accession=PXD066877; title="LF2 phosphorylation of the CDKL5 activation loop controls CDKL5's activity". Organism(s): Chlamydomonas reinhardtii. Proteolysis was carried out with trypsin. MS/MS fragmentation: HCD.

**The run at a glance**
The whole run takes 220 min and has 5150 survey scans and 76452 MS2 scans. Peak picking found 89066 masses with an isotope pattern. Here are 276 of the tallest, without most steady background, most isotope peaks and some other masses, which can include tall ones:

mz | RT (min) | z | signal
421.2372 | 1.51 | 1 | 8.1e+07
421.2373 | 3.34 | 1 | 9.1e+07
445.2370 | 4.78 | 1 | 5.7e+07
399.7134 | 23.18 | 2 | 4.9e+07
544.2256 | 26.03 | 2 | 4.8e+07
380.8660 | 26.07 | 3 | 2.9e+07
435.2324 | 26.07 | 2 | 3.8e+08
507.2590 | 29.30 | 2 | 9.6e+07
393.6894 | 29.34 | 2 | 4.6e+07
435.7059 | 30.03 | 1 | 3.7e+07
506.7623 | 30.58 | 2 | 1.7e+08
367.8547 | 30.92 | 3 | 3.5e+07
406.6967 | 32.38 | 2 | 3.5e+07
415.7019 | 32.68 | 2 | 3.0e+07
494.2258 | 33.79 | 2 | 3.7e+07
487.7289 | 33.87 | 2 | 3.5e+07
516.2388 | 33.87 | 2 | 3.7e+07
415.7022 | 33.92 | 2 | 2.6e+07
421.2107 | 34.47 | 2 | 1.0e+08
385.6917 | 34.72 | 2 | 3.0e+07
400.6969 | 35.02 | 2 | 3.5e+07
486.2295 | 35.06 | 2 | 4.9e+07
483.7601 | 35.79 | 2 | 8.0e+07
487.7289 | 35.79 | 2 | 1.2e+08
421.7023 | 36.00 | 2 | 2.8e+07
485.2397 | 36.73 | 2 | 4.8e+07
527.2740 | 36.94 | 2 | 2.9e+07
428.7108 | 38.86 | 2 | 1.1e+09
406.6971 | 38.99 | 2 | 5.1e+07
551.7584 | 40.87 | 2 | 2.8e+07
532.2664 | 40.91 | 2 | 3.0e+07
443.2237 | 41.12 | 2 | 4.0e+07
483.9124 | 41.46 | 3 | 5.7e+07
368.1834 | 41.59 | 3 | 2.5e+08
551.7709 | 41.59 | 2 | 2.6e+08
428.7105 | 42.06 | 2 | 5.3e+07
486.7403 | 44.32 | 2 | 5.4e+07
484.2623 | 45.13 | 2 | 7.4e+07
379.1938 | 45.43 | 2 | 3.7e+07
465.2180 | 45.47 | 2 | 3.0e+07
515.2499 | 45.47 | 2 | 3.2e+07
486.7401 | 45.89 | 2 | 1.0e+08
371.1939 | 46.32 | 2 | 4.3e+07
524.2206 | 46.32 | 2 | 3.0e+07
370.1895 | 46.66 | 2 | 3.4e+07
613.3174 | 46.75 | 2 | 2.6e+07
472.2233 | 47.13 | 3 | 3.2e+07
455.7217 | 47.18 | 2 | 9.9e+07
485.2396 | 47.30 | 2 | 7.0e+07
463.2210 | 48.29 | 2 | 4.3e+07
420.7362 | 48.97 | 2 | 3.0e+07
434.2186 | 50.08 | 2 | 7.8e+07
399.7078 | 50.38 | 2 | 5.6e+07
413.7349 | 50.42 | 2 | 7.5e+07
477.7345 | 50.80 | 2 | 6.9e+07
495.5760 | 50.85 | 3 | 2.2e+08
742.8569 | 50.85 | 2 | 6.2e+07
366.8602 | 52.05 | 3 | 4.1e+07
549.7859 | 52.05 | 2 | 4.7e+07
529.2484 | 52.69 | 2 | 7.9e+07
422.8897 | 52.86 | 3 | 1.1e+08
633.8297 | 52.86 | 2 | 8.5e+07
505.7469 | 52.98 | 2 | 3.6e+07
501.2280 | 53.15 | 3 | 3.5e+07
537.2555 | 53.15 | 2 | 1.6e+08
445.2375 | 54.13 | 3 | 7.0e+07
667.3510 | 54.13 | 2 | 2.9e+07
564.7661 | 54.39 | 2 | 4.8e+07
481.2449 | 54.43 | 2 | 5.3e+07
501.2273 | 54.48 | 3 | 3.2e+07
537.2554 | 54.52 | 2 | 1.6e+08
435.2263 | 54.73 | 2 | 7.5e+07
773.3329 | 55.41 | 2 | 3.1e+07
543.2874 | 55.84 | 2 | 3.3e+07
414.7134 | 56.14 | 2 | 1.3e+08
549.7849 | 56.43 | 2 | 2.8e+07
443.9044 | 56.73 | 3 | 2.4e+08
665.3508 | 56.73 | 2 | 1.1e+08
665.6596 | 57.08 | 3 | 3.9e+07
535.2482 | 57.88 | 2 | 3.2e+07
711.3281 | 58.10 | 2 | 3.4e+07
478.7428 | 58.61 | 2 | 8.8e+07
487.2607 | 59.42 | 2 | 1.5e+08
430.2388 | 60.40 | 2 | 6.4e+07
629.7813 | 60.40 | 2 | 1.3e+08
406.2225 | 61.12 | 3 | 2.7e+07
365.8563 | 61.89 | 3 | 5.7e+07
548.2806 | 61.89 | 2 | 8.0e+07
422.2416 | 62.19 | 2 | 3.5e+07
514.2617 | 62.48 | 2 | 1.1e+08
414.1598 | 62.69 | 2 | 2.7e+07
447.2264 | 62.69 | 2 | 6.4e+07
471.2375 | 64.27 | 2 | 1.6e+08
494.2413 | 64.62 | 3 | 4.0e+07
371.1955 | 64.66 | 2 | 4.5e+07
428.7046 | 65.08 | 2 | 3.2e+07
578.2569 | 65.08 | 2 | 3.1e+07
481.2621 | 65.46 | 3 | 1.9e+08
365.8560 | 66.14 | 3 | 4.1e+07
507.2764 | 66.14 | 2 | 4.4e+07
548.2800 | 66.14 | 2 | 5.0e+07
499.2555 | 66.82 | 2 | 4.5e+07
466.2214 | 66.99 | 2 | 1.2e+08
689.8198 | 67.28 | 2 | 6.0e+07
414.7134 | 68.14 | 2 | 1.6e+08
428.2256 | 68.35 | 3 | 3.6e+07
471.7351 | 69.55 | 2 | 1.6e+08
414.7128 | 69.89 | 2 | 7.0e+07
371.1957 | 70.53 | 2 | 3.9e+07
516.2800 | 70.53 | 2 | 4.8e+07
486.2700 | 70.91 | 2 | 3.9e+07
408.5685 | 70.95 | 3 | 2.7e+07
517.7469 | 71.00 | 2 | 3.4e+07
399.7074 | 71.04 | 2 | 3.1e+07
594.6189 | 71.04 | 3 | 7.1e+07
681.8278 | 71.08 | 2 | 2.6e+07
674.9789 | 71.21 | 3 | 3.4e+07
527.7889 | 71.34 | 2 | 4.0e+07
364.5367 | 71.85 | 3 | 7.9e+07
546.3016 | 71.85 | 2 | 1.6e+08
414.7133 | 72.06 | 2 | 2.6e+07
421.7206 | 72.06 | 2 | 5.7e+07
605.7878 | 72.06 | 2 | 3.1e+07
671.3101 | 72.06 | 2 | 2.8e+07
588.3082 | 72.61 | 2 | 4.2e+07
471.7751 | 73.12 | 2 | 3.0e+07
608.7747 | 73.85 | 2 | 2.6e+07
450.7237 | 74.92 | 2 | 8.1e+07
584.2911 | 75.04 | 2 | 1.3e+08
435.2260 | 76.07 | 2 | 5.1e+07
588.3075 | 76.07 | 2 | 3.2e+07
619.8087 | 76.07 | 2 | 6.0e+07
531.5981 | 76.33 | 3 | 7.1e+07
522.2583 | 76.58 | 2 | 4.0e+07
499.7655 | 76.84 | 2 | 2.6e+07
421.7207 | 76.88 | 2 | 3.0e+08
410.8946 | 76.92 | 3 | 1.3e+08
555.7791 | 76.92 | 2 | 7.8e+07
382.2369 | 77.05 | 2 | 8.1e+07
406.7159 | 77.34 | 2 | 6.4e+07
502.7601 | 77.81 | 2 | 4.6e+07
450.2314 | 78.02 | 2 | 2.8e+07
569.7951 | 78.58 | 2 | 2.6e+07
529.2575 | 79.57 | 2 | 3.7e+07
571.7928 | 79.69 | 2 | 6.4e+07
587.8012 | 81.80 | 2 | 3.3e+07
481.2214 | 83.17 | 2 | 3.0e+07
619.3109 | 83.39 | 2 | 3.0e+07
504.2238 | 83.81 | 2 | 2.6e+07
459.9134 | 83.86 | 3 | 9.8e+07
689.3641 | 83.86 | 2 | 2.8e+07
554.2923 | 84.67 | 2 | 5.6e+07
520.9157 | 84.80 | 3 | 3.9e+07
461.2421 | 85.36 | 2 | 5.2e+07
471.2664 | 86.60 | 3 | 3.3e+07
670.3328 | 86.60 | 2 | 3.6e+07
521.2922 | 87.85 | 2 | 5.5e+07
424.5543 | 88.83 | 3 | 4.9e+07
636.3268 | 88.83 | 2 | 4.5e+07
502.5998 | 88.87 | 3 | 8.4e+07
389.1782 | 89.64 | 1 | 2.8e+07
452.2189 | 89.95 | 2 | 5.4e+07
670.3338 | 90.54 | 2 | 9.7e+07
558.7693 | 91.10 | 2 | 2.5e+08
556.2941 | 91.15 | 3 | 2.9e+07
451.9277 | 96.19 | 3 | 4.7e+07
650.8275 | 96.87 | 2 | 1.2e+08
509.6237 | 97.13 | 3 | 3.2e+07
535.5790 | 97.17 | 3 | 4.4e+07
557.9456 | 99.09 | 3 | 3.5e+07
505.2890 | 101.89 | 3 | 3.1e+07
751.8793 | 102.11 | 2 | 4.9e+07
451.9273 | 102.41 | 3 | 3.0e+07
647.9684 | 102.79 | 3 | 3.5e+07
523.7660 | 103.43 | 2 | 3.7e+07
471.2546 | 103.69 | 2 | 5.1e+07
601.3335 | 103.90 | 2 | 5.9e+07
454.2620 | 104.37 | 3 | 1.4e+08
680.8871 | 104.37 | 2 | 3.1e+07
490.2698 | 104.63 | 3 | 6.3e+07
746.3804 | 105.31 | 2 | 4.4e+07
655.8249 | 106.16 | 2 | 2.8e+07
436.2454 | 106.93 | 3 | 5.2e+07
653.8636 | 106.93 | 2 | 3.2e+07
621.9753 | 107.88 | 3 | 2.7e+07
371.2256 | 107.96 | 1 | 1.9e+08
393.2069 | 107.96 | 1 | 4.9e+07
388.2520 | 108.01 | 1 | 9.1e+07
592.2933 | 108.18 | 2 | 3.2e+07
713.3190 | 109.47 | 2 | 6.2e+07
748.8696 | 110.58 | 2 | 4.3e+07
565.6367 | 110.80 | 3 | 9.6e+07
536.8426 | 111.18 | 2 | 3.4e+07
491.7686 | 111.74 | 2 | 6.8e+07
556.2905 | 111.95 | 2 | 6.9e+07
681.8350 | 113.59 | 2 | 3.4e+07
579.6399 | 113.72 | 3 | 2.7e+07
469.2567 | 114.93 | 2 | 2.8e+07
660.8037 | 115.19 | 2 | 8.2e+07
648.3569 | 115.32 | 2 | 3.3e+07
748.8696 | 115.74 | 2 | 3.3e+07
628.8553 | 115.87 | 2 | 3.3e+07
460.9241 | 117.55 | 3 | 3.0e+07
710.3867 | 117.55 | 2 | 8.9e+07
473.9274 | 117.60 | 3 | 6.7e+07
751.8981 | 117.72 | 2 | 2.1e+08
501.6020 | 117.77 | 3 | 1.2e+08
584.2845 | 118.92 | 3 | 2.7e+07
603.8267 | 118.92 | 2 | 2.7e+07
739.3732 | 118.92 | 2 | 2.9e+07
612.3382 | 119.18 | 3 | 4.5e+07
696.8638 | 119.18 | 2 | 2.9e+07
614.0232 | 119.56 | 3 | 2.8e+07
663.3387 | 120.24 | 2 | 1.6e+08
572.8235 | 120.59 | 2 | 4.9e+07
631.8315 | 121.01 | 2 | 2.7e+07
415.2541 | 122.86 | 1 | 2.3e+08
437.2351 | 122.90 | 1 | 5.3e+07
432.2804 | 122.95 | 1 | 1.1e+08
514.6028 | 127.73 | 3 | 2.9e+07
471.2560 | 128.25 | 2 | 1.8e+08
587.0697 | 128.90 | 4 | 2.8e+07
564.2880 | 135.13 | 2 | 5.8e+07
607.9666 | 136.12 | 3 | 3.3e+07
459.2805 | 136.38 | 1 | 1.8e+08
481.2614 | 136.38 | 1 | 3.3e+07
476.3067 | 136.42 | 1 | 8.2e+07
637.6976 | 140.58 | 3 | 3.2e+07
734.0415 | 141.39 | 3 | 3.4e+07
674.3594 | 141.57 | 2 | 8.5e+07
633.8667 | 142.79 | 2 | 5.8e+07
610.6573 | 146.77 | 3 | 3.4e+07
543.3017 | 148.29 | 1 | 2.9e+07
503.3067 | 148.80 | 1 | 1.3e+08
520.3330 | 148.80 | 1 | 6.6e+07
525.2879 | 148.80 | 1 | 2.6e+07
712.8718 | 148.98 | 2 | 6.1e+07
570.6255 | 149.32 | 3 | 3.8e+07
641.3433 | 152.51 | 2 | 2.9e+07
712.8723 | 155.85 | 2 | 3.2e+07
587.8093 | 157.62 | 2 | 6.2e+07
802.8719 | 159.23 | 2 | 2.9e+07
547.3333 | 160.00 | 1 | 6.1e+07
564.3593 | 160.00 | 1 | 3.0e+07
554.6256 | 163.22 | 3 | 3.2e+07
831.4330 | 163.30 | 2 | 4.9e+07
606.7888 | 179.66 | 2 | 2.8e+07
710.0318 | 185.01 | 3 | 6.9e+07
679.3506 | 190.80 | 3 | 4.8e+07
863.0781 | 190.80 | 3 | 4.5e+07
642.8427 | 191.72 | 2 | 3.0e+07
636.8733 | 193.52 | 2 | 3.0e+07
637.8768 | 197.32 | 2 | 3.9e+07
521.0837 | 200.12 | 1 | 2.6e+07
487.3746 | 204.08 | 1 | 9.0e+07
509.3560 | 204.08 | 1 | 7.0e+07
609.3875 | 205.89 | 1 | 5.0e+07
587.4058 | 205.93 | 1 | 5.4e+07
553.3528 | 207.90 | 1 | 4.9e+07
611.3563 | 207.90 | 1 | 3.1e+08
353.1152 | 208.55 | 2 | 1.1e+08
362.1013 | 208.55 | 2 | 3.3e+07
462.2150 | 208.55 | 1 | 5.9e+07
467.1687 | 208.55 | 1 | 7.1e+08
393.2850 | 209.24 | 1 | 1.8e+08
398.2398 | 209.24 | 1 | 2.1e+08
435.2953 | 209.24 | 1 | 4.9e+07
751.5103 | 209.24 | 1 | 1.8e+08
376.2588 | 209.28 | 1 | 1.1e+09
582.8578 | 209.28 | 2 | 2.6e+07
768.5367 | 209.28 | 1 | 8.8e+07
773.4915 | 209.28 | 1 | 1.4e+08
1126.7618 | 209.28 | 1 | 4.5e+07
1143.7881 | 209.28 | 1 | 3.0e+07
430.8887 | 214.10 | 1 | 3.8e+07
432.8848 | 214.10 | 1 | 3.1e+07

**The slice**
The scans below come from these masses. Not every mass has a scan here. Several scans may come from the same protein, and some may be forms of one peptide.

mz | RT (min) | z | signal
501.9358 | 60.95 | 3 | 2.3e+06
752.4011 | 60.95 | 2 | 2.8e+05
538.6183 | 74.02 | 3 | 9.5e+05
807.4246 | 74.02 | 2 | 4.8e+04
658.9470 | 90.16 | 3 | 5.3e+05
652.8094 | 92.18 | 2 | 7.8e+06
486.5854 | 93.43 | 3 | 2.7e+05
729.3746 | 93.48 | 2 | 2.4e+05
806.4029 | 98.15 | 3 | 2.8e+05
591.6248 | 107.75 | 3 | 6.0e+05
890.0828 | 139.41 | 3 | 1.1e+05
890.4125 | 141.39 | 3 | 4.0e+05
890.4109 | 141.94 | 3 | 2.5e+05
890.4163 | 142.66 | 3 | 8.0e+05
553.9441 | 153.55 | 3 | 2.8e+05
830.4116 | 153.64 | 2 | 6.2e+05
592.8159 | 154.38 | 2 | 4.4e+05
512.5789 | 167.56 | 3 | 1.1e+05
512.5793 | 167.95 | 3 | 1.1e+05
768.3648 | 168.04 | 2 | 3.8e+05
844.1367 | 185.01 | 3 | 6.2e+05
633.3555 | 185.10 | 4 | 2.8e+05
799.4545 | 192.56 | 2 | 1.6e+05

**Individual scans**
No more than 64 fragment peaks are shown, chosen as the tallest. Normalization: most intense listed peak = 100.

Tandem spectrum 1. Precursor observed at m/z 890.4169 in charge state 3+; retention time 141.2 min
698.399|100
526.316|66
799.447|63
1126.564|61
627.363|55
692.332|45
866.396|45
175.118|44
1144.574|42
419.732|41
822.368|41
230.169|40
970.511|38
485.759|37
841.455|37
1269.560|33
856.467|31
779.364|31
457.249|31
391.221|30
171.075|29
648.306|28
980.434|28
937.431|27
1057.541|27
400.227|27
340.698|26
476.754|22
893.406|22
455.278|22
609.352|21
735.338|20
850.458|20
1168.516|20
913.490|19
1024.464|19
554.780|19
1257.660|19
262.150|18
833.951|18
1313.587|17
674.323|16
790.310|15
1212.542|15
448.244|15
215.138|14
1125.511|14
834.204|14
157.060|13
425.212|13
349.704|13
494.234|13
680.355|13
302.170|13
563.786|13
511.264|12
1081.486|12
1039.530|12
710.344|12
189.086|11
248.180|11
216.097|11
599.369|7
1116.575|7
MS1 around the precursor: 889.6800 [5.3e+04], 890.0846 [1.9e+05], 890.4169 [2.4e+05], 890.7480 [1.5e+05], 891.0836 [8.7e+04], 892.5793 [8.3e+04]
Fragment ions: 175.118 [y1 +R], 262.150 [y2 +S], 425.212 [y3 +Y], 790.310 [y6 +PTS[Phospho]], 455.278 [b3 +[TMT6plex]-GPA], 526.316 [b4 +A], 627.363 [b5 +T], 698.399 [b6 +A], 799.447 [b7 +T], 856.467 [b8 +G], 913.490 [b9 +G], 970.511 [b10 +G], 1057.541 [b11 +S], 1144.574 [b12 +S], 1257.660 [b13 +I], 494.234 [y4-98], 692.332 [y6-98], 779.364 [y7-98], 866.396 [y8-98], 937.431 [y9-98], 1024.464 [y10-98], 1125.511 [y11-98], 1212.542 [y12-98], 1313.587 [y13-98], 609.352 [b5-18], 1039.530 [b11-18], 1126.564 [b12-18], 599.369 [a5], 1116.575 [a12], 171.075 [internal TS-18], 189.086 [internal TS], 215.138 [internal IT], 216.097 [internal TGG], 302.170 [internal SIT], 230.169 [whole tag]
Assignment: [TMT6plex]-GPAATATGGGSSITSTSASSPTS[Phospho]YSR picked at isotope +1
Match probability: 95%
Not ruled out: n/a

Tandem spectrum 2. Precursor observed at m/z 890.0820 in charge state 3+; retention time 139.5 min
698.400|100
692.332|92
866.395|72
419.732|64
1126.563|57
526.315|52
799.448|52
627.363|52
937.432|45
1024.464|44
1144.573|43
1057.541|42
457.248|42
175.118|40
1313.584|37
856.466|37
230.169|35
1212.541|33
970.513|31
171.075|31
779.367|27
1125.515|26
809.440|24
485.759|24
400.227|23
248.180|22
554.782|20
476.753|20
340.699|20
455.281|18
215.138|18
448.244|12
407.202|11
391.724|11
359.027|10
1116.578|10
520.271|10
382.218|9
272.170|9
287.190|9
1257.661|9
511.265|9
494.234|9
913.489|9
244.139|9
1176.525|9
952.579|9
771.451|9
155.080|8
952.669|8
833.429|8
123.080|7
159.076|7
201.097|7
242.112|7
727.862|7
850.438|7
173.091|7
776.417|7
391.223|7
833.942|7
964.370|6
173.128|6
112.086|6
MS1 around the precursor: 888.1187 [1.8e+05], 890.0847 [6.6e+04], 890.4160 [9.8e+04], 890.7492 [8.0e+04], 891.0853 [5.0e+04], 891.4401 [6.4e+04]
Fragment ions: 175.118 [y1 +R], 964.370 [y8], 287.190 [b1 +[TMT6plex]-G], 455.281 [b3 +PA], 526.315 [b4 +A], 627.363 [b5 +T], 698.400 [b6 +A], 799.448 [b7 +T], 856.466 [b8 +G], 913.489 [b9 +G], 970.513 [b10 +G], 1057.541 [b11 +S], 1144.573 [b12 +S], 1257.661 [b13 +I], 244.139 [y2-98], 407.202 [y3-98], 494.234 [y4-98], 692.332 [y6-98], 779.367 [y7-98], 866.395 [y8-98], 937.432 [y9-98], 1024.464 [y10-98], 1125.515 [y11-98], 1212.541 [y12-98], 1313.584 [y13-98], 1126.563 [b12-18], 771.451 [a7], 1116.578 [a12], 155.080 [internal AT-18], 159.076 [internal TG], 173.091 [internal AT], 215.138 [internal IT], 112.086 [R-17 immonium], 230.169 [whole tag]
Assignment: [TMT6plex]-GPAATATGGGSSITSTSASSPTSYS[Phospho]R
Match probability: 85%
Not ruled out: [TMT6plex]-GPAATATGGGSSITSTSASSPTS[Phospho]YSR [10%]
The doubt is over which residue is modified.

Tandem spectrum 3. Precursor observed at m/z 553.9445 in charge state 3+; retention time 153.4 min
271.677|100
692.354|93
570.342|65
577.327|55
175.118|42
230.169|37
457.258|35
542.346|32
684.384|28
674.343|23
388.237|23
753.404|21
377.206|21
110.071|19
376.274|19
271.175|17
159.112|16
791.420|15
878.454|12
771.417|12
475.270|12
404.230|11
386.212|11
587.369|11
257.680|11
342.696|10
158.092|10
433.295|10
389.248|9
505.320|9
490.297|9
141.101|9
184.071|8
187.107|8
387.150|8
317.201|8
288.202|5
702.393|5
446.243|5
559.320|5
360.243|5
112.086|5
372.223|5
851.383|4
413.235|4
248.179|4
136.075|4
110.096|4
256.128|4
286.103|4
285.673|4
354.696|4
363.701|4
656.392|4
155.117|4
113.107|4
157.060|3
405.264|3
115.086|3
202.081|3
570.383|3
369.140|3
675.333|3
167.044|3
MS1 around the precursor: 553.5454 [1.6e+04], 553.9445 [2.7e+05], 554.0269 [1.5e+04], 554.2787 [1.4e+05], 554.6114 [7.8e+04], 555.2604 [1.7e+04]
Fragment ions: 175.118 [y1 +R], 288.202 [y2 +L], 389.248 [y3 +T], 490.297 [y4 +T], 577.327 [y5 +S], 692.354 [y6 +D], 791.420 [y7 +V], 878.454 [y8 +S], 317.201 [b1 +[TMT6plex]-S], 388.237 [b2 +A], 158.092 [y1-17], 271.175 [y2-17], 372.223 [y3-17], 559.320 [y5-18], 674.343 [y6-18], 675.333 [y6-17], 457.258 [b3-98], 570.342 [b4-98], 684.384 [b5-98], 771.417 [b6-98], 851.383 [b6-18], 360.243 [a2], 159.112 [internal SV-28], 184.071 [internal NS-18], 187.107 [internal SV], 202.081 [internal NS], 112.086 [R-17 immonium], 230.169 [whole tag]
Assignment: [TMT6plex]-SAS[Phospho]LNSVDSTTLR
Match probability: 99%
Not ruled out: n/a

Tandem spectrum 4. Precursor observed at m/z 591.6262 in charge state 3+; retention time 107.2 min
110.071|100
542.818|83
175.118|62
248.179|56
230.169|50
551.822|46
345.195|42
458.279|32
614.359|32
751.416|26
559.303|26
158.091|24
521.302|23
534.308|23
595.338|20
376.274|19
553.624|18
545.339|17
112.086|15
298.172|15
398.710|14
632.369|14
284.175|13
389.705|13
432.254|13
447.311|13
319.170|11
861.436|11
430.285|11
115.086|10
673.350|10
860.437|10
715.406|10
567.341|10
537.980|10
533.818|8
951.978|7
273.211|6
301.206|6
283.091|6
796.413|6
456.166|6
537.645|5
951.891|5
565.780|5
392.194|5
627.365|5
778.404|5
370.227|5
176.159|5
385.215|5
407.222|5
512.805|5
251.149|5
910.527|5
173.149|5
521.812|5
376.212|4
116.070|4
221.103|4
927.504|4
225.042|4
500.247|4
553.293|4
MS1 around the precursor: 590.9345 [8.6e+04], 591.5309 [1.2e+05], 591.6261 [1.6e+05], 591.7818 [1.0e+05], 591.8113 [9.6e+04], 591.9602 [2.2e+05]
Fragment ions: 175.118 [y1 +R], 319.170 [y3 +GS], 432.254 [y4 +L], 545.339 [y5 +L], 345.195 [b1 +[TMT6plex]-D], 458.279 [b2 +L], 595.338 [b3 +H], 298.172 [b3^2+], 796.413 [b5 +SN], 398.710 [b5^2+], 158.091 [y1-17], 614.359 [y6-98], 751.416 [y7-98], 376.212 [y7-98^2+], 778.404 [b5-18], 389.705 [b5-18^2+], 565.780 [b8-98^2+], 430.285 [a2], 567.341 [a3], 251.149 [internal LH], 110.071 [H immonium], 112.086 [R-17 immonium], 230.169 [whole tag]
Assignment: [TMT6plex]-DLHSNQHS[Phospho]LLGSR
Match probability: 98%
Not ruled out: n/a

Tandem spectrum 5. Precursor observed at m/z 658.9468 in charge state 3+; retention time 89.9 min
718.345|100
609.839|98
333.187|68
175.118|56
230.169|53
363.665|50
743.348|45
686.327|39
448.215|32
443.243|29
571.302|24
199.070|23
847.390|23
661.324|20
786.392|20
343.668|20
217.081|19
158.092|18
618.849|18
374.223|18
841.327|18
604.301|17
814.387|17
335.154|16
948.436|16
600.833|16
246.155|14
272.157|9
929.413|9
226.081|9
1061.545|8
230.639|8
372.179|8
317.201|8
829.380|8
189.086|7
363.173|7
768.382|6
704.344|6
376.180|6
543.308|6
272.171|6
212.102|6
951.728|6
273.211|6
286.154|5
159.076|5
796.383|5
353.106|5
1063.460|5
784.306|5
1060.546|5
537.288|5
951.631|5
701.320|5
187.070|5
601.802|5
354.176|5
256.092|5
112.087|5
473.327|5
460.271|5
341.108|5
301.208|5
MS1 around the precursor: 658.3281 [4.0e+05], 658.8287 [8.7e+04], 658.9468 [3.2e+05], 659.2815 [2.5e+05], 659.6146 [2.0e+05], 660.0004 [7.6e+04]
Fragment ions: 175.118 [y1 +R], 246.155 [y2 +A], 333.187 [y3 +S], 448.215 [y4 +D], 604.301 [y6 +GV], 661.324 [y7 +G], 718.345 [y8 +G], 847.390 [y9 +E], 948.436 [y10 +T], 1063.460 [y11 +D], 317.201 [b1 +[TMT6plex]-S], 374.223 [b2 +G], 784.306 [b5 +S[Phospho]QD], 841.327 [b6 +G], 158.092 [y1-17], 701.320 [y8-17], 829.380 [y9-18], 443.243 [b3-98], 571.302 [b4-98], 686.327 [b5-98], 743.348 [b6-98], 814.387 [b7-98], 929.413 [b8-98], 159.076 [internal SA], 187.070 [internal AD], 189.086 [internal DT-28], 199.070 [internal DT-18], 217.081 [internal DT], 112.087 [R-17 immonium], 230.169 [whole tag]
Assignment: [TMT6plex]-SGS[Phospho]QDGADTEGGGVDSAR
Match probability: 99%
Not ruled out: n/a

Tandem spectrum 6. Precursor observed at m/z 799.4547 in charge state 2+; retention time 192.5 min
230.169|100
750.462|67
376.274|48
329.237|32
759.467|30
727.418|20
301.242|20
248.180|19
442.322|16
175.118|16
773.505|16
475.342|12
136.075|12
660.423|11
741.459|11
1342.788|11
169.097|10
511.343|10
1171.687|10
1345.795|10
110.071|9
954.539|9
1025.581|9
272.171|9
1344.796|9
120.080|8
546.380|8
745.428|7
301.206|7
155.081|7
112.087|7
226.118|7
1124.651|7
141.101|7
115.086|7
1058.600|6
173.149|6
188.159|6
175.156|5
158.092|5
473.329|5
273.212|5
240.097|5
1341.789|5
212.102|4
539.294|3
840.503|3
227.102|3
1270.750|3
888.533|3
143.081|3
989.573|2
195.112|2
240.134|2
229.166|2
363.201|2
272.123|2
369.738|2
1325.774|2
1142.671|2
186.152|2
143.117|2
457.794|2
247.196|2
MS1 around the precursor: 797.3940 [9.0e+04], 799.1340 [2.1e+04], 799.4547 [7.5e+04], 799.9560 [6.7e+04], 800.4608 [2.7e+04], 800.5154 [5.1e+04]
Fragment ions: 376.274 [y1 +K[TMT6plex]], 475.342 [y2 +V], 546.380 [y3 +A], 660.423 [y4 +N], 773.505 [y5 +I], 888.533 [y6 +D], 989.573 [y7 +T], 329.237 [b1 +[TMT6plex]-V], 442.322 [b2 +L], 1058.600 [y8-98], 1171.687 [y9-98], 511.343 [b3-98], 727.418 [b5-98], 840.503 [b6-98], 954.539 [b7-98], 1025.581 [b8-98], 1124.651 [b9-98], 301.242 [a1], 750.462 [p-98^2+], 230.169 [whole tag]
Assignment: [TMT6plex]-VLS[Phospho]TDINAVK[TMT6plex]
Match probability: 95%
Not ruled out: n/a

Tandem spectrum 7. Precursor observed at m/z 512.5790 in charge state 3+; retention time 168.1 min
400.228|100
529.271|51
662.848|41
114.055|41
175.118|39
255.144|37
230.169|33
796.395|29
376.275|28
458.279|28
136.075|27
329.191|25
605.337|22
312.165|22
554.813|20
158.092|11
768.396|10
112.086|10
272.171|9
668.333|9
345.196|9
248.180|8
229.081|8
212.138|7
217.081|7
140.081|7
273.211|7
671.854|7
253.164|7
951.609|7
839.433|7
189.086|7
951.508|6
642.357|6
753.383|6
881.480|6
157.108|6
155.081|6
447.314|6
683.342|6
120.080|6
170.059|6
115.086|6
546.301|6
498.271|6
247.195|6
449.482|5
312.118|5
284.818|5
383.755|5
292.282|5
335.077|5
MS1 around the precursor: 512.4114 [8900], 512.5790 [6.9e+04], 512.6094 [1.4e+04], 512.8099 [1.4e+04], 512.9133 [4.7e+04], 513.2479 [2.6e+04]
Fragment ions: 175.118 [y1 +R], 272.171 [y2 +P], 329.191 [y3 +G], 400.228 [y4 +A], 529.271 [y5 +E], 642.357 [y6 +L], 114.055 [b1 +[Acetyl]-A], 229.081 [b2 +D], 157.108 [y1-18], 158.092 [y1-17], 255.144 [y2-17], 312.165 [y3-17], 753.383 [y7-17], 839.433 [y8-98], 498.271 [y9-98^2+], 554.813 [y10-98^2+], 605.337 [y11-98^2+], 662.848 [y12-98^2+], 312.118 [b3-18], 668.333 [b6-98], 796.395 [b7-98], 155.081 [internal GP], 189.086 [internal DT-28], 217.081 [internal DT], 112.086 [R-17 immonium]
Assignment: [Acetyl]-ADTLRS[Phospho]QLEAGPR
Match probability: 99%
Not ruled out: n/a

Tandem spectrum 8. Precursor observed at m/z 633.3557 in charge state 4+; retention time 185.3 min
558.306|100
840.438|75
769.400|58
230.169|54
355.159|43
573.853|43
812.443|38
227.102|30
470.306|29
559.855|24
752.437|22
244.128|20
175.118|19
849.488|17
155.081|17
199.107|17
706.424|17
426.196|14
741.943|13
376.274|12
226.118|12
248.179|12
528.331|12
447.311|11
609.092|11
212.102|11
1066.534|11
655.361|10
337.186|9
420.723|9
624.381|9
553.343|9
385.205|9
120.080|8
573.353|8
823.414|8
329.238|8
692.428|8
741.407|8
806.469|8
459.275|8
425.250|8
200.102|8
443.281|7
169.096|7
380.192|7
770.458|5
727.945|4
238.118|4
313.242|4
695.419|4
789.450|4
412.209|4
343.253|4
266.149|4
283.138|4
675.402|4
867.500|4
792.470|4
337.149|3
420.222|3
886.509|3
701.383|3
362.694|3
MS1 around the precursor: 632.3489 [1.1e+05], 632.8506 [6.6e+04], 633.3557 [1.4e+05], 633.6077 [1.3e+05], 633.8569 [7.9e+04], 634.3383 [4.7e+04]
Fragment ions: 175.118 [y1 +R], 470.306 [y4 +PVV], 343.253 [b1 +[TMT6plex]-L], 528.331 [b3 +AN], 675.402 [b4 +F], 789.450 [b5 +N], 573.853 [b6^2+ +K[TMT6plex]], 706.424 [b9^2+ +PPA], 741.943 [b10^2+ +A], 792.470 [b11^2+ +T], 553.343 [y5-98], 624.381 [y6-98], 695.419 [y7-98], 752.437 [y8-98], 849.488 [y9-98], 425.250 [y9-98^2+], 200.102 [internal GAA], 226.118 [internal PGA], 244.128 [internal AAT], 266.149 [internal PPA], 337.186 [internal PPAA], 120.080 [F immonium], 230.169 [whole tag]
Assignment: [TMT6plex]-LANFNK[TMT6plex]PPAATPGAAT[Phospho]PVVR
Match probability: 99%
Not ruled out: n/a

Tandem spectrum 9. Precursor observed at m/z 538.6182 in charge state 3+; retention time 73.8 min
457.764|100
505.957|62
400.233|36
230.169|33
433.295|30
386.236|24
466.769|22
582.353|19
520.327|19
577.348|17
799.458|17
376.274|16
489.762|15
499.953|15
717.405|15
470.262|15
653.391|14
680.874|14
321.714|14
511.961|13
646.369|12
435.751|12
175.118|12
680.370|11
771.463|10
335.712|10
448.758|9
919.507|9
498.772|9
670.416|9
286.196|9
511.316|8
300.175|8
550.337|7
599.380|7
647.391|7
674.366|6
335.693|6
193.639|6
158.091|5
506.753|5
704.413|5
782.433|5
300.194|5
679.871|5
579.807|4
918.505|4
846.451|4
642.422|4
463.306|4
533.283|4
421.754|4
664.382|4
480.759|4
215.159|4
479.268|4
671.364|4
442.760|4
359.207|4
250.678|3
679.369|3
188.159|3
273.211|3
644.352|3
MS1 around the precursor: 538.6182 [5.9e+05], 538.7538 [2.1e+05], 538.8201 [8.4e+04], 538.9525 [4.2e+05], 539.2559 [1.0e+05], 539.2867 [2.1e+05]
Fragment ions: 376.274 [y1 +K[TMT6plex]], 433.295 [y2 +G], 520.327 [y3 +S], 577.348 [y4 +G], 193.639 [b1^2+ +[TMT6plex]-R], 599.380 [b4 +AAA], 300.194 [b4^2+], 670.416 [b5 +A], 335.712 [b5^2+], 799.458 [b6 +E], 400.233 [b6^2+], 435.751 [b7^2+ +A], 646.369 [y5-98], 717.405 [y6-98], 359.207 [y6-98^2+], 846.451 [y7-98], 511.316 [b3-17], 582.353 [b4-17], 653.391 [b5-17], 782.433 [b6-17], 470.262 [b8-98^2+], 498.772 [b9-98^2+], 642.422 [a5], 771.463 [a6], 505.957 [p-98^3+], 230.169 [whole tag]
Assignment: [TMT6plex]-RAAAAEAS[Phospho]GSGK[TMT6plex]
Match probability: 99%
Not ruled out: n/a

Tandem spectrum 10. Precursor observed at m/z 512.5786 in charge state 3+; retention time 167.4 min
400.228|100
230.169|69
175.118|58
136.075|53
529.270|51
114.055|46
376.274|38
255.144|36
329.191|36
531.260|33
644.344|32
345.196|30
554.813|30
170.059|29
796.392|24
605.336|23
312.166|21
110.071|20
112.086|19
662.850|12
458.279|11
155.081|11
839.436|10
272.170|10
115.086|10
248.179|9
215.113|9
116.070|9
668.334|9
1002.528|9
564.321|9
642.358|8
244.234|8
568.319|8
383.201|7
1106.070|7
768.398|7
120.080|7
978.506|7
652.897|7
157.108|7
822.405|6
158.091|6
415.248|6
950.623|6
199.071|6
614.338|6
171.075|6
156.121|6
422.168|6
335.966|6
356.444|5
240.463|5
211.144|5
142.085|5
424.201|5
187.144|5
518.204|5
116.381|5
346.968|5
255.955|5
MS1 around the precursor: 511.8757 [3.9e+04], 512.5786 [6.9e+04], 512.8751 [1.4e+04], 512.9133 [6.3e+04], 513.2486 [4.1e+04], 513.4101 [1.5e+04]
Same precursor as scan 7. Recurring here: scan 7's b1, y1, y2, y3, y4, y5 and y6.
Fragment ions: 175.118 [y1 +R], 272.170 [y2 +P], 329.191 [y3 +G], 400.228 [y4 +A], 529.270 [y5 +E], 642.358 [y6 +L], 114.055 [b1 +[Acetyl]-A], 157.108 [y1-18], 158.091 [y1-17], 255.144 [y2-17], 312.166 [y3-17], 383.201 [y4-17], 839.436 [y8-98], 554.813 [y10-98^2+], 605.336 [y11-98^2+], 662.850 [y12-98^2+], 668.334 [b6-98], 796.392 [b7-98], 155.081 [internal GP], 112.086 [R-17 immonium]
Assignment: [Acetyl]-ADTLRS[Phospho]QLEAGPR
Match probability: 98%
Not ruled out: n/a

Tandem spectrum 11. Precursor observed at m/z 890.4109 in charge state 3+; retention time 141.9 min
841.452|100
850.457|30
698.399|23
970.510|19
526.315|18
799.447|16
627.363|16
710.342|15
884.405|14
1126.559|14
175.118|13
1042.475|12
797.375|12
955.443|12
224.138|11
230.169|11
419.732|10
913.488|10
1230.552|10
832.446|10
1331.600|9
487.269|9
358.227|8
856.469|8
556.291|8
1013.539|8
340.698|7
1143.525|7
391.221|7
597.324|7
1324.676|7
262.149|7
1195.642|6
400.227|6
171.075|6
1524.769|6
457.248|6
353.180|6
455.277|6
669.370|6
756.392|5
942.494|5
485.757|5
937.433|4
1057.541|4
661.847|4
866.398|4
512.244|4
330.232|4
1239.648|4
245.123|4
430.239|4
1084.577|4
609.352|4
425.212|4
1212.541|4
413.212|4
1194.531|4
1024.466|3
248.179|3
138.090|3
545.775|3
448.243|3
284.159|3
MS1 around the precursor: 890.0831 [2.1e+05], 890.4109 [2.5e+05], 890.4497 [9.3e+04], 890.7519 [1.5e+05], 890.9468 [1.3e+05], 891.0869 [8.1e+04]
Fragment ions: 175.118 [y1 +R], 262.149 [y2 +S], 425.212 [y3 +Y], 512.244 [y4 +S], 710.342 [y6 +PT], 797.375 [y7 +S], 884.405 [y8 +S], 955.443 [y9 +A], 1042.475 [y10 +S], 1143.525 [y11 +T], 1230.552 [y12 +S], 1331.600 [y13 +T], 455.277 [b3 +[TMT6plex]-GPA], 526.315 [b4 +A], 627.363 [b5 +T], 698.399 [b6 +A], 799.447 [b7 +T], 856.469 [b8 +G], 913.488 [b9 +G], 970.510 [b10 +G], 1057.541 [b11 +S], 245.123 [y2-17], 866.398 [y8-18], 937.433 [y9-18], 1024.466 [y10-18], 1212.541 [y12-18], 609.352 [b5-18], 1126.559 [b12-98], 1239.648 [b13-98], 230.169 [whole tag]
Assignment: [TMT6plex]-GPAATATGGGSS[Phospho]ITSTSASSPTSYSR picked at isotope +1
Match probability: 85%
Not ruled out: n/a

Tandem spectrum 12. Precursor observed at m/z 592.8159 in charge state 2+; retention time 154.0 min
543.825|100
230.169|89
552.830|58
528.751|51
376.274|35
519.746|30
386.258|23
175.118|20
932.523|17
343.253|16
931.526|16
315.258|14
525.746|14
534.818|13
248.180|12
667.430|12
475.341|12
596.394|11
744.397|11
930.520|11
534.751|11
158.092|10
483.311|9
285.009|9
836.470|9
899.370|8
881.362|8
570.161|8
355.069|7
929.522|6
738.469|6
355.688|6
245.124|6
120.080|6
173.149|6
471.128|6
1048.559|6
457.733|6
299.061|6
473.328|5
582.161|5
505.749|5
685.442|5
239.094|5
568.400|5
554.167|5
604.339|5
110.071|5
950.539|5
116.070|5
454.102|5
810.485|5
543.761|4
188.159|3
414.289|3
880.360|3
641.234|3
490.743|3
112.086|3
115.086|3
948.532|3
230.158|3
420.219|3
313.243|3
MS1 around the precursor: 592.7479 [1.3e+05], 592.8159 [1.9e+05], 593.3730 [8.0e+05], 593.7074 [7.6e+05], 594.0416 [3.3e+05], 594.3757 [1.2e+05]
Fragment ions: 175.118 [y1 +R], 420.219 [y4 +ASS], 604.339 [y6 +LA], 343.253 [b1 +[TMT6plex]-L], 414.289 [b2 +A], 158.092 [y1-17], 245.124 [y2-17], 744.397 [y8-98], 483.311 [b3-98], 596.394 [b4-98], 667.430 [b5-98], 738.469 [b6-98], 315.258 [a1], 543.825 [p-98^2+], 112.086 [R-17 immonium], 230.169 [whole tag]
Assignment: [TMT6plex]-LAS[Phospho]LAASSR
Match probability: 98%
Not ruled out: n/a

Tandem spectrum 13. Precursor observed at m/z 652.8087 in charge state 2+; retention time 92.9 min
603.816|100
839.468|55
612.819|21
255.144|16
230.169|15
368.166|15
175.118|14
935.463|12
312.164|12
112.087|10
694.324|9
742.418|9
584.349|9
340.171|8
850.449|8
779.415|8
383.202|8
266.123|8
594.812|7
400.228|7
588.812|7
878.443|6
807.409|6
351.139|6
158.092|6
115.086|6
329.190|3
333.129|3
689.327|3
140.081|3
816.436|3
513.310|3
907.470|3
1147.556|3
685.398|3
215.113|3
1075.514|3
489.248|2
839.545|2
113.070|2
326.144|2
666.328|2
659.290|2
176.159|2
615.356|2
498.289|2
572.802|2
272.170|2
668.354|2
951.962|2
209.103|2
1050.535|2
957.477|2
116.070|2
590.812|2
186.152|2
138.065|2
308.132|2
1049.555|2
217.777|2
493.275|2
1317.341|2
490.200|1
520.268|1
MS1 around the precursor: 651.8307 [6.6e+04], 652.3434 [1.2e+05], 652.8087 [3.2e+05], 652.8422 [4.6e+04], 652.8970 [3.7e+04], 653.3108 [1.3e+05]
Fragment ions: none
Assignment: none found

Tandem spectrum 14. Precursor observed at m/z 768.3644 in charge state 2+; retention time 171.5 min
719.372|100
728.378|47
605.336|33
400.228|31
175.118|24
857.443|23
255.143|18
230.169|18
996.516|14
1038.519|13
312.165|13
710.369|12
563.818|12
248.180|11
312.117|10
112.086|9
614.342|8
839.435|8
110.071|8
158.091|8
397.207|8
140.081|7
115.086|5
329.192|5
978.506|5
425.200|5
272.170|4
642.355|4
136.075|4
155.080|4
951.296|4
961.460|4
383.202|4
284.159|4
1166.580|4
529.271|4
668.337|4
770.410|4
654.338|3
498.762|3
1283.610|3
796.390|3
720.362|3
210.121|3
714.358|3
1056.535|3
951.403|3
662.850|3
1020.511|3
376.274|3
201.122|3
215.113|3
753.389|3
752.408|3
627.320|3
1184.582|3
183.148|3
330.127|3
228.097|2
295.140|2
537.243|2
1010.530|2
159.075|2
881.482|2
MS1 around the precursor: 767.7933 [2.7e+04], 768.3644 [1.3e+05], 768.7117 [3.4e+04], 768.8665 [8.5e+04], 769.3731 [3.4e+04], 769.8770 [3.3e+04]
Same neutral mass as scan 10, at another charge, but 4 min later. A modification may sit on another residue here, which would move the fragments between the two sites. The peaks in common include scan 10's y1, y2, y3, y4, y5 and y6.
Fragment ions: 175.118 [y1 +R], 272.170 [y2 +P], 329.192 [y3 +G], 400.228 [y4 +A], 529.271 [y5 +E], 642.355 [y6 +L], 770.410 [y7 +Q], 857.443 [y8 +S], 563.818 [y10^2+ +LR], 158.091 [y1-17], 255.143 [y2-17], 312.165 [y3-17], 383.202 [y4-17], 752.408 [y7-18], 753.389 [y7-17], 839.435 [y8-18], 996.516 [y9-17], 498.762 [y9-17^2+], 605.336 [y11-98^2+], 662.850 [y12-98^2+], 312.117 [b3-98], 425.200 [b4-98], 668.337 [b6-98], 796.390 [b7-98], 1038.519 [b9-98], 1166.580 [b11-98], 719.372 [p-98^2+], 155.080 [internal GP], 112.086 [R-17 immonium]
Assignment: [Acetyl]-ADT[Phospho]LRSQLEAGPR
Match probability: 99%
Not ruled out: n/a

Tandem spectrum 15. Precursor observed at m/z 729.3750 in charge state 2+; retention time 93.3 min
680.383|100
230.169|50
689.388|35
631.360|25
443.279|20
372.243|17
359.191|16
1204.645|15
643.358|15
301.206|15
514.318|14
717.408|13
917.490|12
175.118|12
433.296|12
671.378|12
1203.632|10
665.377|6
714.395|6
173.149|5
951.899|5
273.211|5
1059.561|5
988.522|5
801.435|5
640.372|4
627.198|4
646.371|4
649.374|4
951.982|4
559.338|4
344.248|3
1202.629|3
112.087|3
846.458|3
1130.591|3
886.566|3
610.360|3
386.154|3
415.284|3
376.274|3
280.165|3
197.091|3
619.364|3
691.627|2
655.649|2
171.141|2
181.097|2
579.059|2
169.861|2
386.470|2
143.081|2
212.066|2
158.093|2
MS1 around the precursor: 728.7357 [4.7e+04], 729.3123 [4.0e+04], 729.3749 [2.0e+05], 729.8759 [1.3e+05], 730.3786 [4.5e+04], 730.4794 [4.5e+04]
Relative to scan 9, the neutral mass is about 156.10 Da lighter. The peaks in common include scan 9's y1 and y2. Moved by the same mass: scan 9's b4 to 443.279 (b3 here), b5 to 514.318 (b4 here), b6 to 643.358 (b5 here).
Fragment ions: 376.274 [y1 +K[TMT6plex]], 433.296 [y2 +G], 301.206 [b1 +[TMT6plex]-A], 372.243 [b2 +A], 443.279 [b3 +A], 514.318 [b4 +A], 643.358 [b5 +E], 714.395 [b6 +A], 801.435 [b7 +S], 559.338 [y4-98], 646.371 [y5-98], 717.408 [y6-98], 917.490 [y8-98], 988.522 [y9-98], 1059.561 [y10-98], 273.211 [a1], 344.248 [a2], 415.284 [a3], 680.383 [p-98^2+], 143.081 [internal AA], 230.169 [whole tag]
Assignment: [TMT6plex]-AAAAEASGS[Phospho]GK[TMT6plex]
Match probability: 95%
Not ruled out: n/a

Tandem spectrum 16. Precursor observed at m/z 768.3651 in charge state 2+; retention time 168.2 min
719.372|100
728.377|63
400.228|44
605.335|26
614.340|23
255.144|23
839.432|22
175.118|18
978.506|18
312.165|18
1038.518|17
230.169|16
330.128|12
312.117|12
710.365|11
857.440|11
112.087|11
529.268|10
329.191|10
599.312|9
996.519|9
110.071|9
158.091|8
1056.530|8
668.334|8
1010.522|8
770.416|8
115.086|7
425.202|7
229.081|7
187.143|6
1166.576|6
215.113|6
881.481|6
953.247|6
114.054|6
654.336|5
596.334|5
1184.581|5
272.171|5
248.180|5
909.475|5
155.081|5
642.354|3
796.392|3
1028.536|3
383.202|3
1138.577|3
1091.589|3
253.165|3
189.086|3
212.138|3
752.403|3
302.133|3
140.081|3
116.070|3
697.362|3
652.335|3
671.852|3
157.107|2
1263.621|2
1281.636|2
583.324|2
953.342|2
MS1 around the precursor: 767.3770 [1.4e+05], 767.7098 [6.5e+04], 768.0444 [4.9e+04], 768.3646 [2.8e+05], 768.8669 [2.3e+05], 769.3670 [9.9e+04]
Same neutral mass as scan 7, in a different charge state and at about the same time. Recurring here: that scan's b1, b2, y1, y2, y3, y4, y5 and y6.
Fragment ions: 175.118 [y1 +R], 272.171 [y2 +P], 329.191 [y3 +G], 400.228 [y4 +A], 529.268 [y5 +E], 642.354 [y6 +L], 770.416 [y7 +Q], 114.054 [b1 +[Acetyl]-A], 229.081 [b2 +D], 330.128 [b3 +T], 599.312 [b5 +LR], 157.107 [y1-18], 158.091 [y1-17], 255.144 [y2-17], 312.165 [y3-17], 383.202 [y4-17], 752.403 [y7-18], 839.432 [y8-98], 605.335 [y11-98^2+], 312.117 [b3-18], 425.202 [b4-18], 668.334 [b6-98], 796.392 [b7-98], 909.475 [b8-98], 1038.518 [b9-98], 1166.576 [b11-98], 1263.621 [b12-98], 302.133 [a3], 719.372 [p-98^2+], 155.081 [internal GP], 112.087 [R-17 immonium]
Assignment: [Acetyl]-ADTLRS[Phospho]QLEAGPR
Match probability: 85%
Not ruled out: [Acetyl]-ADT[Phospho]LRSQLEAGPR [10%]
The doubt is over which residue is modified.

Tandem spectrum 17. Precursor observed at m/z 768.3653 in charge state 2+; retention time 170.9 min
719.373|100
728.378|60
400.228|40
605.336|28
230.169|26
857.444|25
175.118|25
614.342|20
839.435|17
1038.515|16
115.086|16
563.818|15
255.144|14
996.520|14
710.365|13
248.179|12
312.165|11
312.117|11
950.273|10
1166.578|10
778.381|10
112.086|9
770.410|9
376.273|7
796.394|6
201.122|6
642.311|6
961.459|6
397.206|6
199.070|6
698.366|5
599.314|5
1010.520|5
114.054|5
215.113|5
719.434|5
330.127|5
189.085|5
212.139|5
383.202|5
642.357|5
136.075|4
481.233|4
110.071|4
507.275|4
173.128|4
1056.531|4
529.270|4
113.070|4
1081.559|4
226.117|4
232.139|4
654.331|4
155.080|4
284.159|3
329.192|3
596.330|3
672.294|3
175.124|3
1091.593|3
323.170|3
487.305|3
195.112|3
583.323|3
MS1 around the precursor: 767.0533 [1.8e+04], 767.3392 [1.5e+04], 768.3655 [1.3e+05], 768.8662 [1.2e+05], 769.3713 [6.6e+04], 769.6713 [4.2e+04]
The same precursor as scan 16, but 3 min later. A modification may sit on another residue here, which would move the fragments between the two sites. Shared peaks include that scan's b1, y1, y3, y4, y5, y6 and y7.
Fragment ions: 175.118 [y1 +R], 329.192 [y3 +GP], 400.228 [y4 +A], 529.270 [y5 +E], 642.357 [y6 +L], 770.410 [y7 +Q], 857.444 [y8 +S], 507.275 [y9^2+ +R], 563.818 [y10^2+ +L], 114.054 [b1 +[Acetyl]-A], 255.144 [y2-17], 312.165 [y3-17], 383.202 [y4-17], 839.435 [y8-18], 996.520 [y9-17], 605.336 [y11-98^2+], 312.117 [b3-98], 796.394 [b7-98], 1038.515 [b9-98], 1166.578 [b11-98], 672.294 [b12-18^2+], 719.373 [p-98^2+], 155.080 [internal GP], 226.117 [internal AGP], 112.086 [R-17 immonium]
Assignment: [Acetyl]-ADT[Phospho]LRSQLEAGPR
Match probability: 95%
Not ruled out: [Acetyl]-ADTLRS[Phospho]QLEAGPR [5%]
The doubt is over which residue is modified.

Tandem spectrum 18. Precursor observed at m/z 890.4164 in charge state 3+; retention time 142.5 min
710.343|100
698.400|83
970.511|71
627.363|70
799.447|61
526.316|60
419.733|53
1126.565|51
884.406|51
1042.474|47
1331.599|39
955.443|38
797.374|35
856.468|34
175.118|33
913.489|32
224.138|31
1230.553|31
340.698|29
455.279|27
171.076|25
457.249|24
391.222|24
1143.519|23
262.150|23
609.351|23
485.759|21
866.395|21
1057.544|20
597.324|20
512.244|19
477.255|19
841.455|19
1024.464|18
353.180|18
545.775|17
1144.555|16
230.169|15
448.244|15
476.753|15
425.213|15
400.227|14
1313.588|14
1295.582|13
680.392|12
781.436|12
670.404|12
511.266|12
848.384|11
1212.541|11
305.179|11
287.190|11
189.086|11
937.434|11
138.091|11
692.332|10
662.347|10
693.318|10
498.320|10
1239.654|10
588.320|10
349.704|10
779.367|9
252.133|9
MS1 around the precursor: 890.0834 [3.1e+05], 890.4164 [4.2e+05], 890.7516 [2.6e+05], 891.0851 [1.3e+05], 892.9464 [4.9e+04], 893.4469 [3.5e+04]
Fragment ions: 175.118 [y1 +R], 262.150 [y2 +S], 425.213 [y3 +Y], 512.244 [y4 +S], 710.343 [y6 +PT], 797.374 [y7 +S], 884.406 [y8 +S], 955.443 [y9 +A], 1042.474 [y10 +S], 1143.519 [y11 +T], 1230.553 [y12 +S], 1331.599 [y13 +T], 287.190 [b1 +[TMT6plex]-G], 455.279 [b3 +PA], 526.316 [b4 +A], 627.363 [b5 +T], 698.400 [b6 +A], 799.447 [b7 +T], 856.468 [b8 +G], 913.489 [b9 +G], 970.511 [b10 +G], 1057.544 [b11 +S], 692.332 [y6-18], 693.318 [y6-17], 779.367 [y7-18], 866.395 [y8-18], 937.434 [y9-18], 1024.464 [y10-18], 1212.541 [y12-18], 1313.588 [y13-18], 609.351 [b5-18], 680.392 [b6-18], 781.436 [b7-18], 1126.565 [b12-98], 1239.654 [b13-98], 498.320 [a4], 670.404 [a6], 171.076 [internal TS-18], 189.086 [internal TS], 230.169 [whole tag]
Assignment: [TMT6plex]-GPAATATGGGSS[Phospho]ITSTSASSPTSYSR picked at isotope +1
Match probability: 60%
Not ruled out: [TMT6plex]-GPAATATGGGSSIT[Phospho]STSASSPTSYSR picked at isotope +1 [25%]; [TMT6plex]-GPAATATGGGSSITS[Phospho]TSASSPTSYSR picked at isotope +1 [5%]
The doubt is over which residue is modified.

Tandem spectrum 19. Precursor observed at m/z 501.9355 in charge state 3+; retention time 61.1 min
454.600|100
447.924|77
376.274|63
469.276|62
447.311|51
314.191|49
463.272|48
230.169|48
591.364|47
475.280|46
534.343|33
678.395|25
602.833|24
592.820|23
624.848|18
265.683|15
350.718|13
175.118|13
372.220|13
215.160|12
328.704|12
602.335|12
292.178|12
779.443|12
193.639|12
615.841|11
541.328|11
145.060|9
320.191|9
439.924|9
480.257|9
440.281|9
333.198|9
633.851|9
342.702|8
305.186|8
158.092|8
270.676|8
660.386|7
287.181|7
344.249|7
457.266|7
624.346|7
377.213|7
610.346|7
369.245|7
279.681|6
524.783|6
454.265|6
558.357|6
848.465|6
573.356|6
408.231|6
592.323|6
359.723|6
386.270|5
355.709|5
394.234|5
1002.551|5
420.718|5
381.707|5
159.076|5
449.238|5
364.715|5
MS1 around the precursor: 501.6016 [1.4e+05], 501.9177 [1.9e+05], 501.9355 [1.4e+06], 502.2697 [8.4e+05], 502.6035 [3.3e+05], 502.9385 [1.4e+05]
Fragment ions: 175.118 [y1 +R], 678.395 [y5], 779.443 [y6 +T], 386.270 [b1 +[TMT6plex]-R], 193.639 [b1^2+], 558.357 [b3 +AT], 279.681 [b3^2+], 158.092 [y1-17], 381.707 [y6-17^2+], 848.465 [y7-98], 440.281 [b2-17], 541.328 [b3-17], 270.676 [b3-18^2+], 314.191 [b4-98^2+], 364.715 [b5-98^2+], 469.276 [p-98^3+], 230.169 [whole tag]
Assignment: [TMT6plex]-RATS[Phospho]TYLVQR
Match probability: 98%
Not ruled out: n/a

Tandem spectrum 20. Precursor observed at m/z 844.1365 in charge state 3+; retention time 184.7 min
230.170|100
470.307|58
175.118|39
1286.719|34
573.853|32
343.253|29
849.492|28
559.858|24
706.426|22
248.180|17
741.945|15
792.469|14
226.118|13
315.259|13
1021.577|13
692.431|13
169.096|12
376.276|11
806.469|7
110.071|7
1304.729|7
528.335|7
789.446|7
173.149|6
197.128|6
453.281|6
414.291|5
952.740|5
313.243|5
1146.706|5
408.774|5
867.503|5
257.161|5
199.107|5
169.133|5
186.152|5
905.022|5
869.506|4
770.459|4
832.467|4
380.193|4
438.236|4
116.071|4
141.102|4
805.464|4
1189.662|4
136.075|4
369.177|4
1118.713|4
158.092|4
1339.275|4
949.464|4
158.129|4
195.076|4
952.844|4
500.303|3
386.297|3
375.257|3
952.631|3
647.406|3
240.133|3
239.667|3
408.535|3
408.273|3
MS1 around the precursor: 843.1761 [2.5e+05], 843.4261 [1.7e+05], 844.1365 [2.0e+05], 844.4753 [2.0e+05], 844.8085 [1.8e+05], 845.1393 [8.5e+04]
Same neutral mass as scan 8, in a different charge state. Recurring here: that scan's b3, b5, b6^2+, b9^2+, b10^2+, b11^2+, y1 and y4.
Fragment ions: 175.118 [y1 +R], 470.307 [y4 +PVV], 343.253 [b1 +[TMT6plex]-L], 414.291 [b2 +A], 528.335 [b3 +N], 789.446 [b5 +FN], 1146.706 [b6 +K[TMT6plex]], 573.853 [b6^2+], 706.426 [b9^2+ +PPA], 741.945 [b10^2+ +A], 792.469 [b11^2+ +T], 869.506 [b13^2+ +PG], 905.022 [b14^2+ +A], 158.092 [y1-17], 257.161 [y2-17], 453.281 [y4-17], 849.492 [y9-98], 1021.577 [y11-98], 1189.662 [y13-98], 1286.719 [y14-98], 315.259 [a1], 386.297 [a2], 1118.713 [a6], 141.102 [internal PA-28], 169.096 [internal PA], 169.133 [internal PV-28], 197.128 [internal PV], 199.107 [internal TP], 226.118 [internal PGA], 240.133 [internal PAA], 438.236 [internal PPAAT], 230.170 [whole tag]
Assignment: [TMT6plex]-LANFNK[TMT6plex]PPAATPGAAT[Phospho]PVVR
Match probability: 95%
Not ruled out: n/a

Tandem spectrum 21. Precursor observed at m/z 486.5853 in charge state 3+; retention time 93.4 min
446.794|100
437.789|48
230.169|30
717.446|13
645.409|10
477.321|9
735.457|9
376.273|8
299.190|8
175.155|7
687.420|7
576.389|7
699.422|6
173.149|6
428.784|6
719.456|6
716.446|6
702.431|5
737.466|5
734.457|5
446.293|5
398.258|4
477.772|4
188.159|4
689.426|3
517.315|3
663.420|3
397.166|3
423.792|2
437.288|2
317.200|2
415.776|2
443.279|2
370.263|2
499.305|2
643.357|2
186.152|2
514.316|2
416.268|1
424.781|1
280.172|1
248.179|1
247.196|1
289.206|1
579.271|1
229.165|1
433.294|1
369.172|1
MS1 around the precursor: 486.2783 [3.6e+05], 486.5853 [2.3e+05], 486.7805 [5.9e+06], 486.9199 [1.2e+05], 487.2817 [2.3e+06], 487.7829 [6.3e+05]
The same neutral mass as scan 15, in a different charge state and at about the same time. The peaks in common include that scan's b3, b4, b5, y1 and y2.
Fragment ions: 376.273 [y1 +K[TMT6plex]], 433.294 [y2 +G], 579.271 [y10^2+], 443.279 [b3 +[TMT6plex]-AAA], 514.316 [b4 +A], 643.357 [b5 +E], 416.268 [y2-17], 280.172 [y4-98^2+], 230.169 [whole tag]
Assignment: [TMT6plex]-AAAAEASGS[Phospho]GK[TMT6plex]
Match probability: 60%
Not ruled out: [TMT6plex]-AAAAEAS[Phospho]GSGK[TMT6plex] [30%]
The doubt is over which residue is modified.

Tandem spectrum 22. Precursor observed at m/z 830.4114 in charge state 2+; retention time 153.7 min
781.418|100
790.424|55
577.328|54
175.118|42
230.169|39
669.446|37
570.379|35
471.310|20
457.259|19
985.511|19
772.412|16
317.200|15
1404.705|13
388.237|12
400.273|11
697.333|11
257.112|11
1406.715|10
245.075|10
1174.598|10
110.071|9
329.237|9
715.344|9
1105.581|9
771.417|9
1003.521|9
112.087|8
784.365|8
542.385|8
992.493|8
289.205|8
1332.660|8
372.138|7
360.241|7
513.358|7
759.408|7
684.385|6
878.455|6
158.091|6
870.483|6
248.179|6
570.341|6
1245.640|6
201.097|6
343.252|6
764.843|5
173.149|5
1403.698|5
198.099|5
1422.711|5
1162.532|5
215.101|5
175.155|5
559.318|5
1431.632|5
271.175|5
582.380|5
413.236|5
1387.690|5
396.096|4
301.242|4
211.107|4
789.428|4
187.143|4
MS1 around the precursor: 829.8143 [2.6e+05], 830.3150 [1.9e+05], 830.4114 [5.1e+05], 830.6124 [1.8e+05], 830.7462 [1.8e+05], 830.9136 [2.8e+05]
Same neutral mass as scan 3, at another charge and at about the same time. Shared peaks include scan 3's b1, b2, y1, y5 and y8.
Fragment ions: 175.118 [y1 +R], 577.328 [y5], 878.455 [y8 +SVD], 992.493 [y9 +N], 1105.581 [y10 +L], 317.200 [b1 +[TMT6plex]-S], 388.237 [b2 +A], 158.091 [y1-17], 271.175 [y2-17], 559.318 [y5-18], 1174.598 [y11-98], 1245.640 [y12-98], 457.259 [b3-98], 570.341 [b4-98], 684.385 [b5-98], 771.417 [b6-98], 870.483 [b7-98], 985.511 [b8-98], 289.205 [a1], 360.241 [a2], 781.418 [p-98^2+], 215.101 [internal VD], 112.087 [R-17 immonium], 230.169 [whole tag]
Assignment: [TMT6plex]-SAS[Phospho]LNSVDSTTLR
Match probability: 99%
Not ruled out: n/a

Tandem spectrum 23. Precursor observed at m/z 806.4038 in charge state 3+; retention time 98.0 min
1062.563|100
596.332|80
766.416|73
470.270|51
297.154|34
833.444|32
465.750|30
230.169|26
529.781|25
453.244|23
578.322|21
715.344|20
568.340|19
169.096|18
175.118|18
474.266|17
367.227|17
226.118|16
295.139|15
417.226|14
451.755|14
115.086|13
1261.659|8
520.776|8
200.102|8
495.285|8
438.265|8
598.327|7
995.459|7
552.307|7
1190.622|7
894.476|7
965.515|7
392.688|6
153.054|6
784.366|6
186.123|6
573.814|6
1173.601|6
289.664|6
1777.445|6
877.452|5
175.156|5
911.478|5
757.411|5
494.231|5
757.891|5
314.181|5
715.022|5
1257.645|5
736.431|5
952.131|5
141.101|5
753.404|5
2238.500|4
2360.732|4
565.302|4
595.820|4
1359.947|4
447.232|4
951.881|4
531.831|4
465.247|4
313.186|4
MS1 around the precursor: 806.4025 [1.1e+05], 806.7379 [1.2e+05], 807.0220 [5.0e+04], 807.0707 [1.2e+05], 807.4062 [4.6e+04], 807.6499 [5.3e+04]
Fragment ions: 175.118 [y1 +R], 470.270 [y4 +PPT], 598.327 [y5 +Q], 766.416 [y7 +PA], 894.476 [y8 +Q], 965.515 [y9 +A], 1062.563 [y10 +P], 1190.622 [y11 +Q], 595.820 [y11^2+], 1261.659 [y12 +A], 367.227 [b1 +[TMT6plex]-H], 438.265 [b2 +A], 495.285 [b3 +G], 596.332 [b4 +T], 453.244 [y4-17], 877.452 [y8-17], 1173.601 [y11-17], 578.322 [b4-18], 289.664 [b4-18^2+], 833.444 [b7-98], 417.226 [b7-98^2+], 465.750 [b8-98^2+], 529.781 [b9-98^2+], 565.302 [b10-98^2+], 1257.645 [b11-98], 568.340 [a4], 141.101 [internal PA-28], 169.096 [internal PA], 200.102 [internal QA], 226.118 [internal PQ], 297.154 [internal PQA], 230.169 [whole tag]
Assignment: [TMT6plex]-HAGTPAS[Phospho]PQAQPAQPAQPPTR
Match probability: 90%
Not ruled out: [TMT6plex]-HAGT[Phospho]PASPQAQPAQPAQPPTR [10%]
The doubt is over which residue is modified.

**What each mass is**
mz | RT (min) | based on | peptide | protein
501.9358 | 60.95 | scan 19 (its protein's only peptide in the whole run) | [TMT6plex]-RATS[Phospho]TYLVQR | RNB domain-containing protein (A0A2K3DYW2) (rests on one peptide)
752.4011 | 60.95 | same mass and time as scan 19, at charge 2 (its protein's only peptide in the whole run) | [TMT6plex]-RATS[Phospho]TYLVQR | RNB domain-containing protein (A0A2K3DYW2) (rests on one peptide)
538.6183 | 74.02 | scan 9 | [TMT6plex]-RAAAAEAS[Phospho]GSGK[TMT6plex] | Phosphodiesterase (A0A2K3E402)
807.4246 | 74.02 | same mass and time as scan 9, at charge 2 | [TMT6plex]-RAAAAEAS[Phospho]GSGK[TMT6plex] | Phosphodiesterase (A0A2K3E402)
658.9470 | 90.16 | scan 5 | [TMT6plex]-SGS[Phospho]QDGADTEGGGVDSAR | EF-hand domain-containing protein (A0A2K3CV39)
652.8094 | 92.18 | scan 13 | unknown | -
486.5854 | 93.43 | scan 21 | [TMT6plex]-AAAAEASGS[Phospho]GK[TMT6plex] (site uncertain) | Phosphodiesterase (A0A2K3E402)
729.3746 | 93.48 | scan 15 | [TMT6plex]-AAAAEASGS[Phospho]GK[TMT6plex] | Phosphodiesterase (A0A2K3E402)
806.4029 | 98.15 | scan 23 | [TMT6plex]-HAGTPAS[Phospho]PQAQPAQPAQPPTR (site uncertain) | EF-hand domain-containing protein (A0A2K3CV39)
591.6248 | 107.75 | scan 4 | [TMT6plex]-DLHSNQHS[Phospho]LLGSR | Phosphodiesterase (A0A2K3E402)
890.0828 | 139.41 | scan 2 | [TMT6plex]-GPAATATGGGSSITSTSASSPTSYS[Phospho]R (site uncertain) | Uncharacterized protein (A0A2K3DGY1)
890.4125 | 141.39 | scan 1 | [TMT6plex]-GPAATATGGGSSITSTSASSPTS[Phospho]YSR picked at isotope +1 | Uncharacterized protein (A0A2K3DGY1)
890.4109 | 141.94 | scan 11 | [TMT6plex]-GPAATATGGGSS[Phospho]ITSTSASSPTSYSR picked at isotope +1 | Uncharacterized protein (A0A2K3DGY1)
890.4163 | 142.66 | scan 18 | [TMT6plex]-GPAATATGGGSS[Phospho]ITSTSASSPTSYSR picked at isotope +1 (site uncertain) | Uncharacterized protein (A0A2K3DGY1)
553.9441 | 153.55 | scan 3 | [TMT6plex]-SAS[Phospho]LNSVDSTTLR | EF-hand domain-containing protein (A0A2K3CV39)
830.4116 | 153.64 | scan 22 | [TMT6plex]-SAS[Phospho]LNSVDSTTLR | EF-hand domain-containing protein (A0A2K3CV39)
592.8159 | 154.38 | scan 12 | [TMT6plex]-LAS[Phospho]LAASSR | EF-hand domain-containing protein (A0A2K3CV39)
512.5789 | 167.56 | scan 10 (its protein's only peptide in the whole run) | [Acetyl]-ADTLRS[Phospho]QLEAGPR | MOT7 (rests on one peptide)
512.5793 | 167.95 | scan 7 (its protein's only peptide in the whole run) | [Acetyl]-ADTLRS[Phospho]QLEAGPR | MOT7 (rests on one peptide)
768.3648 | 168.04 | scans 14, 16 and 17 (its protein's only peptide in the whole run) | [Acetyl]-ADT[Phospho]LRSQLEAGPR | MOT7 (rests on one peptide)
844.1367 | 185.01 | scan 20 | [TMT6plex]-LANFNK[TMT6plex]PPAATPGAAT[Phospho]PVVR | Phosphodiesterase (A0A2K3E402)
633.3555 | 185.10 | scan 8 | [TMT6plex]-LANFNK[TMT6plex]PPAATPGAAT[Phospho]PVVR | Phosphodiesterase (A0A2K3E402)
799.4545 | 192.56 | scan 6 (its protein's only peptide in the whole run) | [TMT6plex]-VLS[Phospho]TDINAVK[TMT6plex] | Intraflagellar transport protein 121 (A8JFR3) (rests on one peptide)

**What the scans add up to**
- Scans 3, 5, 12, 22 and 23: 4 peptides of EF-hand domain-containing protein (CHLRE_16g680500v5, A0A2K3CV39). These scans cover residues 245-253, 291-308, 360-372 and 1612-1632 of its 1748 residues.
- Scans 4, 8, 9, 15, 20 and 21: 4 peptides of Phosphodiesterase (CHLRE_02g143400v5, A0A2K3E402). These scans cover residues 336-348, 1063-1082 and 1212-1223 of its 1223 residues.